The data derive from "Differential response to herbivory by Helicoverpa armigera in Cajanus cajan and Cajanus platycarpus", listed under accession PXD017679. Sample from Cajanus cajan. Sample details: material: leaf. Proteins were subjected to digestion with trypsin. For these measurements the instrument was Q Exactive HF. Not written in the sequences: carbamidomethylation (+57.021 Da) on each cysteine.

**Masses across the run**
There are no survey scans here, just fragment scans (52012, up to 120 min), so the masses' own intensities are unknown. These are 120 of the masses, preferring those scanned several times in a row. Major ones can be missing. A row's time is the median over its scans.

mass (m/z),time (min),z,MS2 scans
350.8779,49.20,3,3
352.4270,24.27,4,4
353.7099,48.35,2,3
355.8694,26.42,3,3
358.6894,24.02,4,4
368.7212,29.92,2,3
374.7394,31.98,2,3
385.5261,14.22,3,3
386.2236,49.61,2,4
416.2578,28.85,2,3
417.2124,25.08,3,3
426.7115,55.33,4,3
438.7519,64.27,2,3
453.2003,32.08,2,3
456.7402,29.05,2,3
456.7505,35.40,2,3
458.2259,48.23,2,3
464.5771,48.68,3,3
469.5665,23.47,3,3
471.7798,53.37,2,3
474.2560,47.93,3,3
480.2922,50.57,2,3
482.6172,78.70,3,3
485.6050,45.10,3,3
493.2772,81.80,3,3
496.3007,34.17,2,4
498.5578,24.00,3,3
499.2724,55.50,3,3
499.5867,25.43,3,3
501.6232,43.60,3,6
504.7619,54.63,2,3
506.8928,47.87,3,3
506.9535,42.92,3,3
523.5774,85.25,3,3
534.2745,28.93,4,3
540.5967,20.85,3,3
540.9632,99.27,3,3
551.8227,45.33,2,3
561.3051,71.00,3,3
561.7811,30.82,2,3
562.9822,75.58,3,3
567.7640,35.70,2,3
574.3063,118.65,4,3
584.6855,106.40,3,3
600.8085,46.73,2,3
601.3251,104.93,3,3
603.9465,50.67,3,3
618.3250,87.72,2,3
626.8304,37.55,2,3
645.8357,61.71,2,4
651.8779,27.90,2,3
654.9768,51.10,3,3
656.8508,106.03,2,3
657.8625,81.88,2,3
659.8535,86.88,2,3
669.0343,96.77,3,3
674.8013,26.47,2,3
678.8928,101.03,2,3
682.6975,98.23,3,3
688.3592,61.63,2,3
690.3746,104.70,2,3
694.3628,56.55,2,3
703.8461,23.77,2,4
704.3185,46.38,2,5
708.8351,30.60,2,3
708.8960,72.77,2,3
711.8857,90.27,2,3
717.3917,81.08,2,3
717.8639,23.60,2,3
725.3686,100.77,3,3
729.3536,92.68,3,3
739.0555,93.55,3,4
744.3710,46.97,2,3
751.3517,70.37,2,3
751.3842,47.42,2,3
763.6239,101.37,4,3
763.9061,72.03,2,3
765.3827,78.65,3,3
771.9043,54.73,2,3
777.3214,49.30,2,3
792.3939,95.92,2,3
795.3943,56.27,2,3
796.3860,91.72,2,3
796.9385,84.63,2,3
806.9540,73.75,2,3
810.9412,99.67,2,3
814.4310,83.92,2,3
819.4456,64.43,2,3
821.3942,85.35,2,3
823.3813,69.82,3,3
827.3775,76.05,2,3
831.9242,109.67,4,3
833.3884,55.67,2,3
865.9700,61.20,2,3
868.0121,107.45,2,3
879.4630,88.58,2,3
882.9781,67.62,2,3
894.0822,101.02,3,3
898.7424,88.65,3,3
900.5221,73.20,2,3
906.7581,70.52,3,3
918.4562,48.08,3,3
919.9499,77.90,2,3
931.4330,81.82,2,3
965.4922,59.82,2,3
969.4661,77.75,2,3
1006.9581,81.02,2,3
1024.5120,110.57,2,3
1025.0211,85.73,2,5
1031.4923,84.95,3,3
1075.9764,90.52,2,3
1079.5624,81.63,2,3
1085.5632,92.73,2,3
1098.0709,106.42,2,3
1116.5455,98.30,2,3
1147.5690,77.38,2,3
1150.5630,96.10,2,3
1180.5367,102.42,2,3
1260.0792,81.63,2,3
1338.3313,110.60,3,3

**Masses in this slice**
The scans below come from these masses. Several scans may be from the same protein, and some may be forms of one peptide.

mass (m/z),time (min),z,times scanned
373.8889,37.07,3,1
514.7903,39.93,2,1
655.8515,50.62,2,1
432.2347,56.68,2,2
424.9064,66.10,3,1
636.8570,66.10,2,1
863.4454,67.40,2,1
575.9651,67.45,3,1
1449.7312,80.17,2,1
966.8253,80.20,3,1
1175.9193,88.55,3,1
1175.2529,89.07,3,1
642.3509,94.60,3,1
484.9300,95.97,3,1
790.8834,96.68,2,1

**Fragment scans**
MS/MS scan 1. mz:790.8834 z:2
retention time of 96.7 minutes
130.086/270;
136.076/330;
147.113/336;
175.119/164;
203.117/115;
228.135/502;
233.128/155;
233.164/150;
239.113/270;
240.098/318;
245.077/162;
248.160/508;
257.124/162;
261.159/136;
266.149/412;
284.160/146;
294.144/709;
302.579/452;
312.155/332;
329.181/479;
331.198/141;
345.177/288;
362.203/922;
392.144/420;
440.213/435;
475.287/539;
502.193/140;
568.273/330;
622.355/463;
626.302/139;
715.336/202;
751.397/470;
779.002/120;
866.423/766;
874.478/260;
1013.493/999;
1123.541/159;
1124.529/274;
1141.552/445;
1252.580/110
Leading candidate: (-17.03)-QTVQQFDEFLNTK 0.99
Peak annotations: {"y1-NH3": 130.086, "y1": 147.113, "int VQ": 228.135, "int FL-CO": 233.164, "int DE": 245.077, "y2": 248.160, "int QQ": 257.124, "int FL": 261.159, "a3": 284.160, "b3-H2O": 294.144, "b3": 312.155, "int TVQ": 329.181, "y3-NH3": 345.177, "y3": 362.203, "int FDE": 392.144, "b4": 440.213, "y4": 475.287, "b5": 568.273, "y5": 622.355, "y10-H2O^2": 626.302, "b6": 715.336, "y6": 751.397, "y7": 866.423, "y8": 1013.493, "y9-H2O": 1123.541, "y9-NH3": 1124.529, "y9": 1141.552, "y10-NH3": 1252.580}

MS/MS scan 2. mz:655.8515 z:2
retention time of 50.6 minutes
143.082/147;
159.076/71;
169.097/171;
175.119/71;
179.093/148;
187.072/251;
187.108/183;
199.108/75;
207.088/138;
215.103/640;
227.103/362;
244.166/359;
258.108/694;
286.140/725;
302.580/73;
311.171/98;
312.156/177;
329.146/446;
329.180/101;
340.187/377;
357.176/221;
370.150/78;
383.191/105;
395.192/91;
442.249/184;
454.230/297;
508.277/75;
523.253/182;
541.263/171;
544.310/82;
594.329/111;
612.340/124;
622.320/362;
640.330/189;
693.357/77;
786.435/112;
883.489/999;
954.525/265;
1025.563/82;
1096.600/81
Leading candidate: VDAAAPEINSVPK 0.99
Peak annotations: {"int AA": 143.082, "int DA-CO": 159.076, "int AP": 169.097, "int DA": 187.072, "a2": 187.108, "int PE-CO": 199.108, "b2": 215.103, "int PE": 227.103, "y2": 244.166, "int DAA": 258.108, "b3": 286.140, "int AAAP": 311.171, "int DAAA": 329.146, "a4": 329.180, "int PEI": 340.187, "b4": 357.176, "y8^2": 442.249, "int PEIN": 454.230, "int PEINS": 541.263, "y5": 544.310, "int PEINSV": 640.330, "y7": 786.435, "y8": 883.489, "y9": 954.525, "y10": 1025.563, "y11": 1096.600}

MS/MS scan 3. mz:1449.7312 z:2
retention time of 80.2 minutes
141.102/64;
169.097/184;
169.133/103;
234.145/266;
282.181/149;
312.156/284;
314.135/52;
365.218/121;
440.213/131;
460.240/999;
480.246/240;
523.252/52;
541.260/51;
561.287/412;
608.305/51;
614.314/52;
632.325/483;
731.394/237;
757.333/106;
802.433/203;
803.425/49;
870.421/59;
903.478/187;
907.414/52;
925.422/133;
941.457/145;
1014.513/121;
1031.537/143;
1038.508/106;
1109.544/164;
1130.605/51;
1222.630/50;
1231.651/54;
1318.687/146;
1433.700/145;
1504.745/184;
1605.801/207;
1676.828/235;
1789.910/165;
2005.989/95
Leading candidate: ALPAPVDQTSELATADSTVQTAVATPESK 0.98
Peak annotations: {"int PA-CO": 141.102, "int PA": 169.097, "y2": 234.145, "b3": 282.181, "int PVD": 312.156, "int PES": 314.135, "int PAPV": 365.218, "int PVDQ": 440.213, "y4": 460.240, "int PAPVD": 480.246, "int PVDQT": 541.260, "y5": 561.287, "int PAPVDQ": 608.305, "y6-H2O": 614.314, "y6": 632.325, "y7": 731.394, "y8": 802.433, "y9": 903.478, "y10-NH3": 1014.513, "y10": 1031.537, "b11": 1109.544, "y11": 1130.605, "b12": 1222.630, "y12": 1231.651, "y13": 1318.687, "y14": 1433.700, "y15": 1504.745, "y16": 1605.801, "y17": 1676.828, "y18": 1789.910, "y20": 2005.989}

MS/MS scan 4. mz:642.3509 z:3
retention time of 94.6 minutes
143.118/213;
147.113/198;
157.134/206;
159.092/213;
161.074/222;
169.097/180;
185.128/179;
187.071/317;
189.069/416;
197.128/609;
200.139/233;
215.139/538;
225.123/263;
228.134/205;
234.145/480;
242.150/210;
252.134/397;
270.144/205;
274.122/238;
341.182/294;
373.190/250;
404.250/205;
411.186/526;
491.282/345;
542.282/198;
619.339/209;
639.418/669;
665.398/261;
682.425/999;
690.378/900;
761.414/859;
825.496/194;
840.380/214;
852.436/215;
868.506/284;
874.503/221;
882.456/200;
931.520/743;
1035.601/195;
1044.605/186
Leading candidate: none found

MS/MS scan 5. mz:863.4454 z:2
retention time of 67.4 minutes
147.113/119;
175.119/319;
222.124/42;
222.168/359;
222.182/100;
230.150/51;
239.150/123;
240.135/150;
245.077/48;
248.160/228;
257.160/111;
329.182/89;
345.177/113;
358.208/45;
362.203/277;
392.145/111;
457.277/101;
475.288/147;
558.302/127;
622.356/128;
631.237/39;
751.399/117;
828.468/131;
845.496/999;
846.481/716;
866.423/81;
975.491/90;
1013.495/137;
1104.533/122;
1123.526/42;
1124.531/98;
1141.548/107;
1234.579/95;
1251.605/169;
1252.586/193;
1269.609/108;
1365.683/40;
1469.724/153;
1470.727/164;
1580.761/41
Against scan 1, the neutral mass is about 145.12 Da heavier. Recurring here: scan 1's y2, y3, y4, y5, y6, y7, y8 and y9. Shifted by that mass: scan 1's b3 to 457.277 (b4 here).
Leading candidate: KQTVQQFDEFLNTK 0.99
Peak annotations: {"y1": 147.113, "y2-H2O": 230.150, "b2-H2O": 239.150, "b2-NH3": 240.135, "int DE": 245.077, "y2": 248.160, "b2": 257.160, "int QTV": 329.182, "y3-NH3": 345.177, "b3": 358.208, "y3": 362.203, "int FDE": 392.145, "b4": 457.277, "y4": 475.288, "y5": 622.356, "y6": 751.399, "y7": 866.423, "b8": 975.491, "y8": 1013.495, "b9": 1104.533, "y9-NH3": 1124.531, "y9": 1141.548, "b10-NH3": 1234.579, "b10": 1251.605, "y10-NH3": 1252.586, "y10": 1269.609, "y12": 1469.724, "y12 iso1": 1470.727, "y13-NH3": 1580.761}

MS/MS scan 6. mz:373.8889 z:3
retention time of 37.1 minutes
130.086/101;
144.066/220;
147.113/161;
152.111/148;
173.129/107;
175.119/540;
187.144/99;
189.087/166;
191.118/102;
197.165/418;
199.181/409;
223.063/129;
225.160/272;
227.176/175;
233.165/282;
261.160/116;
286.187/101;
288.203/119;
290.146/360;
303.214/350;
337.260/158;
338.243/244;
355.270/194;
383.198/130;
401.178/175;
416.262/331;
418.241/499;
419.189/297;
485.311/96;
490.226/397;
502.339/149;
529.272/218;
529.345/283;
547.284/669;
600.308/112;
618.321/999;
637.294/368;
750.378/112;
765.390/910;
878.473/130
Leading candidate: KLLFAEDRK 0.99
Peak annotations: {"y1-NH3": 130.086, "y1": 147.113, "y2^2": 152.111, "int LL-CO": 199.181, "b2-NH3": 225.160, "int LL": 227.176, "int LF-CO": 233.165, "int LF": 261.160, "y2-NH3": 286.187, "y2": 303.214, "b3-H2O": 337.260, "b3-NH3": 338.243, "b3": 355.270, "y6^2": 383.198, "int EDR": 401.178, "y3": 418.241, "b4-NH3": 485.311, "b4": 502.339, "y4-H2O": 529.272, "y4": 547.284, "y5-H2O": 600.308, "y5": 618.321, "y6": 765.390, "y7": 878.473}

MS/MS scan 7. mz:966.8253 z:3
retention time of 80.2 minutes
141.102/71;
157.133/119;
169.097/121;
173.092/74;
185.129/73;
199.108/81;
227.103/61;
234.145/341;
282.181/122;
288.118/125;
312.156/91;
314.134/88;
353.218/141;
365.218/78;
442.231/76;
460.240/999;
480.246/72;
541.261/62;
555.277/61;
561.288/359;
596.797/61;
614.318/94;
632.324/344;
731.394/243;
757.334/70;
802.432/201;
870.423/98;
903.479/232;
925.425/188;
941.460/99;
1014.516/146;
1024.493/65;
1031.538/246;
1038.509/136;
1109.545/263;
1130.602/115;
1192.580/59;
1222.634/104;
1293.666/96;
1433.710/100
The same neutral mass as scan 3, in a different charge state and at about the same time. The peaks in common include scan 3's y5, y6, y7, y8, y9, y10, y11 and y14.
Leading candidate: ALPAPVDQTSELATADSTVQTAVATPESK 0.99
Peak annotations: {"int PA-CO": 141.102, "a2": 157.133, "int PA": 169.097, "y3-H2O^2": 173.092, "b2": 185.129, "int TP": 199.108, "int PE": 227.103, "y2": 234.145, "b3": 282.181, "int TAD": 288.118, "int PVD": 312.156, "int PES": 314.134, "b4": 353.218, "int PAPV": 365.218, "y4-H2O": 442.231, "y4": 460.240, "int PAPVD": 480.246, "int PVDQT": 541.261, "y5": 561.288, "y6-H2O": 614.318, "y6": 632.324, "y7": 731.394, "y8": 802.432, "y9": 903.479, "y10-NH3": 1014.516, "y10": 1031.538, "b11": 1109.545, "y11": 1130.602, "b12": 1222.634, "b13": 1293.666, "y14": 1433.710}

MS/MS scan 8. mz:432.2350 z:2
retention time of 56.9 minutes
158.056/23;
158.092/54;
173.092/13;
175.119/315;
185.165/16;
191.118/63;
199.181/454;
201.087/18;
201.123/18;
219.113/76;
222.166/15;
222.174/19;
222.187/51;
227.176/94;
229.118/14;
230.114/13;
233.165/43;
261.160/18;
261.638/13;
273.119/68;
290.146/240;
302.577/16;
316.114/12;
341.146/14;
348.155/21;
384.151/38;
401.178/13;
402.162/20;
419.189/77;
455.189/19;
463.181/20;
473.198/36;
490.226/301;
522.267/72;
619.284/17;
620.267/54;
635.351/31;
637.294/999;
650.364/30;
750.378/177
Leading candidate: LLFAEDR 0.99
Peak annotations: {"y1-NH3": 158.092, "int AE-CO": 173.092, "y1": 175.119, "int FA-CO": 191.118, "a2": 199.181, "int AE": 201.087, "int FA": 219.113, "b2": 227.176, "int LF-CO": 233.165, "int LF": 261.160, "y2-NH3": 273.119, "y2": 290.146, "int AED": 316.114, "int FAE": 348.155, "y3-H2O": 401.178, "y3-NH3": 402.162, "y3": 419.189, "int FAED": 463.181, "y4-NH3": 473.198, "y4": 490.226, "y5-H2O": 619.284, "y5-NH3": 620.267, "y5": 637.294, "y6": 750.378}

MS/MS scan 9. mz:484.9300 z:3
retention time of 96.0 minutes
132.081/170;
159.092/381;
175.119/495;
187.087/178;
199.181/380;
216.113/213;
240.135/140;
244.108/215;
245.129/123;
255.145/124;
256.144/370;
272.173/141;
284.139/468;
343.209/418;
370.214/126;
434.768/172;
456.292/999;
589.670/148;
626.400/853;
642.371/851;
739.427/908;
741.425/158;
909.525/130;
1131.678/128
Leading candidate: GWVNSGLPWIAPR 0.99
Peak annotations: {"imm(W)": 159.092, "y1": 175.119, "a2": 216.113, "b2": 244.108, "y2-NH3": 255.145, "int PW-CO": 256.144, "y2": 272.173, "int PW": 284.139, "y3": 343.209, "y6^2": 370.214, "y4": 456.292, "y5": 642.371, "y6": 739.427, "y8": 909.525}

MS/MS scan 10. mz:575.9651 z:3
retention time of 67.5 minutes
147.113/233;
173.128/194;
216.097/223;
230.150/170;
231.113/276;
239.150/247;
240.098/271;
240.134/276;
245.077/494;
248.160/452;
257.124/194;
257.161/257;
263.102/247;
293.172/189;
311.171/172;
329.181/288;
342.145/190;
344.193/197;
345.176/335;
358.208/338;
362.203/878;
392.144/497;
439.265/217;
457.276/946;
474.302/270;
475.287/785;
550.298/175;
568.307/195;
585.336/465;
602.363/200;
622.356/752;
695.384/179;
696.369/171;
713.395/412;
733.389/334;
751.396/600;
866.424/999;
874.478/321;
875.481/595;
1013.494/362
The same neutral mass as scan 5, in a different charge state and at about the same time. Shared peaks include scan 5's y1, y2, y3, y4, y5, y6, y7 and y8.
Leading candidate: KQTVQQFDEFLNTK 0.99
Peak annotations: {"y1": 147.113, "int NT": 216.097, "y2-H2O": 230.150, "b2-H2O": 239.150, "b2-NH3": 240.134, "int DE": 245.077, "y2": 248.160, "int QQ": 257.124, "b2": 257.161, "int FD": 263.102, "b5^2": 293.172, "int QTV-H2O": 311.171, "int QTV": 329.181, "y3-H2O": 344.193, "y3-NH3": 345.176, "b3": 358.208, "y3": 362.203, "int FDE": 392.144, "b4-H2O": 439.265, "b4": 457.276, "y4": 475.287, "b5-NH3": 568.307, "b5": 585.336, "y5": 622.356, "b6-H2O": 695.384, "b6-NH3": 696.369, "b6": 713.395, "y6-H2O": 733.389, "y6": 751.396, "y7": 866.424, "y8": 1013.494}

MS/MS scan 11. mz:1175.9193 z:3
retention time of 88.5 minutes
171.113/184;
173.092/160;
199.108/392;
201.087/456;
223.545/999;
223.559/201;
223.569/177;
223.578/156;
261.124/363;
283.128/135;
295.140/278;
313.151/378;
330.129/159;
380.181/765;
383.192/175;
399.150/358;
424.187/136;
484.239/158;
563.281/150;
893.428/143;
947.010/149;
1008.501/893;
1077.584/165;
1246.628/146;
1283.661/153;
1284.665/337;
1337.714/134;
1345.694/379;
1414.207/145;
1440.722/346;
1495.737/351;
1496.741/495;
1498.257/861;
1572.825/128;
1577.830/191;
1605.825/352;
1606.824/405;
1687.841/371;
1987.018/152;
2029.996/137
Leading candidate: AEESLPAPPRPLSPYPYYPDFKPPTSPTPSQP as its M+2 isotope 0.90
Peak annotations: {"int PT-CO": 171.113, "a2": 173.092, "int PT": 199.108, "b2": 201.087, "int PY": 261.124, "y3-H2O": 313.151, "b3": 330.129, "int PPTS": 383.192, "b4-H2O": 399.150, "int YPY": 424.187, "int PTSPT": 484.239, "y9-H2O": 893.428, "y10": 1008.501, "y12": 1283.661, "y12 iso1": 1284.665, "b13": 1345.694, "b26-H2O^2": 1440.722, "y14": 1495.737, "y14 iso1": 1496.741, "b27^2": 1498.257, "a15": 1577.830, "b15": 1605.825, "b15 iso1": 1606.824}

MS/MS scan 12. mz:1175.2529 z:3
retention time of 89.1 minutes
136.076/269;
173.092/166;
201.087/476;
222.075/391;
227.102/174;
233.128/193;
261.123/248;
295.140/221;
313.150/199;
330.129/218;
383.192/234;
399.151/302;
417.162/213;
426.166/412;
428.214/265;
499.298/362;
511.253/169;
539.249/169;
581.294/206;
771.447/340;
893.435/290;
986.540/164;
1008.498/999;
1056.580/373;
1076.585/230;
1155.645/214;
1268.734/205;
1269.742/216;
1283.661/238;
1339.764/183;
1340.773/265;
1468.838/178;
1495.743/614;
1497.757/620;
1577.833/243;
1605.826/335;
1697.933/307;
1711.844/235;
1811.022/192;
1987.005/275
Leading candidate: AEESLPAPPRPLSPYPYYPDFKPPTSPTPSQP 0.90
Peak annotations: {"imm(Y)": 136.076, "a2": 173.092, "b2": 201.087, "y2-NH3": 227.102, "int PY-CO": 233.128, "int PY": 261.123, "y3-H2O": 313.150, "b3": 330.129, "int PPTS": 383.192, "b4-H2O": 399.151, "b4": 417.162, "y4": 428.214, "y5-H2O": 511.253, "int PPTSPT": 581.294, "y9-H2O": 893.435, "y10": 1008.498, "y12": 1283.661, "y14": 1495.743, "y27^2": 1497.757, "a15": 1577.833, "b15": 1605.826}
Probable co-eluting peptide: FDYILTQQALVAVDSGKPINR, 2+, precursor 1174.63. Ions: b3 426.166, y4 499.298, b4 539.249, y7 771.447, y10 1056.580, y11 1155.645, y12 1268.734, y13 1339.764

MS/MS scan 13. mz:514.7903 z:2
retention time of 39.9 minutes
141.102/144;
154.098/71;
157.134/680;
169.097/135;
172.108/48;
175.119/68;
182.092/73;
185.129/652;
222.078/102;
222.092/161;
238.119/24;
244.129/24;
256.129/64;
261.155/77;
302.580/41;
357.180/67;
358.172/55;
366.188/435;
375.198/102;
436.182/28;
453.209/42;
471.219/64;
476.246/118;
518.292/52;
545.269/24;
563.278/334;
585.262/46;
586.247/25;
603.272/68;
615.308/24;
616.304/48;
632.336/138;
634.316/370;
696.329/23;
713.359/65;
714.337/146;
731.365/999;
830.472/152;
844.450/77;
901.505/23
Leading candidate: ALLPASTNNK 0.99
Peak annotations: {"int PA-CO": 141.102, "a2": 157.134, "int PA": 169.097, "b2": 185.129, "int PAS-H2O": 238.119, "y2-NH3": 244.129, "int PAS": 256.129, "y2": 261.155, "y7-H2O^2": 357.180, "y3-NH3": 358.172, "y7^2": 366.188, "y3": 375.198, "int PASTN": 471.219, "y4": 476.246, "y5-H2O": 545.269, "y5": 563.278, "int PASTNN": 585.262, "y6-H2O": 616.304, "y6": 634.316, "y7-H2O": 713.359, "y7-NH3": 714.337, "y7": 731.365, "y8": 844.450}
Probable co-eluting peptide: QAVVNTLER, 2+, precursor 515.29. Ions: y1 175.119, y4 518.292, y5 632.336, y7 830.472, y8 901.505

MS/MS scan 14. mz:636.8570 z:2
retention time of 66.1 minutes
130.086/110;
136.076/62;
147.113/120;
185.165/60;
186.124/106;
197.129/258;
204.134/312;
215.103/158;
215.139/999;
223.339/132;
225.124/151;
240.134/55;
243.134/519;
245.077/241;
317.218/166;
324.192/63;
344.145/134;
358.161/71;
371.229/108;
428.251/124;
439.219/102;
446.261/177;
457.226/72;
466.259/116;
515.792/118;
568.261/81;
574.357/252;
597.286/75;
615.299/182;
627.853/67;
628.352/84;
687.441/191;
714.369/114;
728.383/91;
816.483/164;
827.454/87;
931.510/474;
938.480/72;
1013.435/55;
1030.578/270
Leading candidate: ELVDEIKEIGK 0.99
Peak annotations: {"y1-NH3": 130.086, "y1": 147.113, "y2-H2O": 186.124, "y2": 204.134, "int VD": 215.103, "a2": 215.139, "b2-H2O": 225.124, "b2": 243.134, "int DE": 245.077, "y3": 317.218, "b3-H2O": 324.192, "int VDE": 344.145, "int DEI": 358.161, "int EIK": 371.229, "y4-H2O": 428.251, "b4-H2O": 439.219, "y4": 446.261, "b4": 457.226, "y8^2": 466.259, "y9^2": 515.792, "b5-H2O": 568.261, "y5": 574.357, "p-H2O^2": 627.853, "p-H2O^2 iso1": 628.352, "y6": 687.441, "y7": 816.483, "b7": 827.454, "y8": 931.510, "b8-H2O": 938.480, "y9": 1030.578}

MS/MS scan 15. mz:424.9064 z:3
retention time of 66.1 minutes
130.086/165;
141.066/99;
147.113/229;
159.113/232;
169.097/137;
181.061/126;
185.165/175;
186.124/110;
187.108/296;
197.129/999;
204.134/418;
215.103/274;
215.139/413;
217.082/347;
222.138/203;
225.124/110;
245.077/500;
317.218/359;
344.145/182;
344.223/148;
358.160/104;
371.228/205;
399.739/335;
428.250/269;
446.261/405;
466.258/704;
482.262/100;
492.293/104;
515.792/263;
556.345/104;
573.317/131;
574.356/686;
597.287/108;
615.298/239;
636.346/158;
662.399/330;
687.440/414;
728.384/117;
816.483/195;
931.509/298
Same neutral mass as scan 14, in a different charge state and at about the same time. Shared peaks include that scan's y3, y4, y5, y6, y7, y8, y8^2 and y9^2.
Leading candidate: ELVDEIKEIGK 0.99
Peak annotations: {"y1-NH3": 130.086, "y1": 147.113, "y3^2": 159.113, "y2-H2O": 186.124, "y2-NH3": 187.108, "y2": 204.134, "int VD": 215.103, "a2": 215.139, "int DE-CO": 217.082, "b2-H2O": 225.124, "int DE": 245.077, "y3": 317.218, "int VDE": 344.145, "y6^2": 344.223, "int DEI": 358.160, "int EIK": 371.228, "y7-H2O^2": 399.739, "y4-H2O": 428.250, "y4": 446.261, "y8^2": 466.258, "y9^2": 515.792, "y5-H2O": 556.345, "y5": 574.356, "y6": 687.440, "y7": 816.483, "y8": 931.509}

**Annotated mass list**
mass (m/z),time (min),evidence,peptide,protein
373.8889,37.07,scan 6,KLLFAEDRK,Uncharacterized protein At4g01050 family (A0A151SMS0)
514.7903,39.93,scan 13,ALLPASTNNK,Uncharacterized protein At4g01050 family (A0A151SMS0)
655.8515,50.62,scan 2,VDAAAPEINSVPK,Uncharacterized protein At4g01050 family (A0A151SMS0)
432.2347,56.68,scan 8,LLFAEDR,Uncharacterized protein At4g01050 family (A0A151SMS0)
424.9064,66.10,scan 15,ELVDEIKEIGK,Uncharacterized protein At4g01050 family (A0A151SMS0)
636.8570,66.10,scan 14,ELVDEIKEIGK,Uncharacterized protein At4g01050 family (A0A151SMS0)
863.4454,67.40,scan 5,KQTVQQFDEFLNTK,Uncharacterized protein At4g01050 family (A0A151SMS0)
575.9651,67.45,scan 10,KQTVQQFDEFLNTK,Uncharacterized protein At4g01050 family (A0A151SMS0)
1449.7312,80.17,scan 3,ALPAPVDQTSELATADSTVQTAVATPESK,Uncharacterized protein At4g01050 family (A0A151SMS0)
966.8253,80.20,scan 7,ALPAPVDQTSELATADSTVQTAVATPESK,Uncharacterized protein At4g01050 family (A0A151SMS0)
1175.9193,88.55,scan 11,AEESLPAPPRPLSPYPYYPDFKPPTSPTPSQP as its M+2 isotope,Uncharacterized protein At4g01050 family (A0A151SMS0)
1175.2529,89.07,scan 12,AEESLPAPPRPLSPYPYYPDFKPPTSPTPSQP,Uncharacterized protein At4g01050 family (A0A151SMS0)
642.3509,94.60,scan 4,unassigned,-
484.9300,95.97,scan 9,GWVNSGLPWIAPR,Uncharacterized protein At4g01050 family (A0A151SMS0)
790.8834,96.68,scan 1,(-17.03)-QTVQQFDEFLNTK,Uncharacterized protein At4g01050 family (A0A151SMS0)

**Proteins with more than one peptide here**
- Scans 1, 2, 3, 5, 6, 7, 8, 9, 10, 11, 12, 13, 14 and 15: 10 peptides of Uncharacterized protein At4g01050 family (KK1_002305, A0A151SMS0). These scans cover residues 201-213, 276-297, 302-364 and 369-400 of its 400 residues.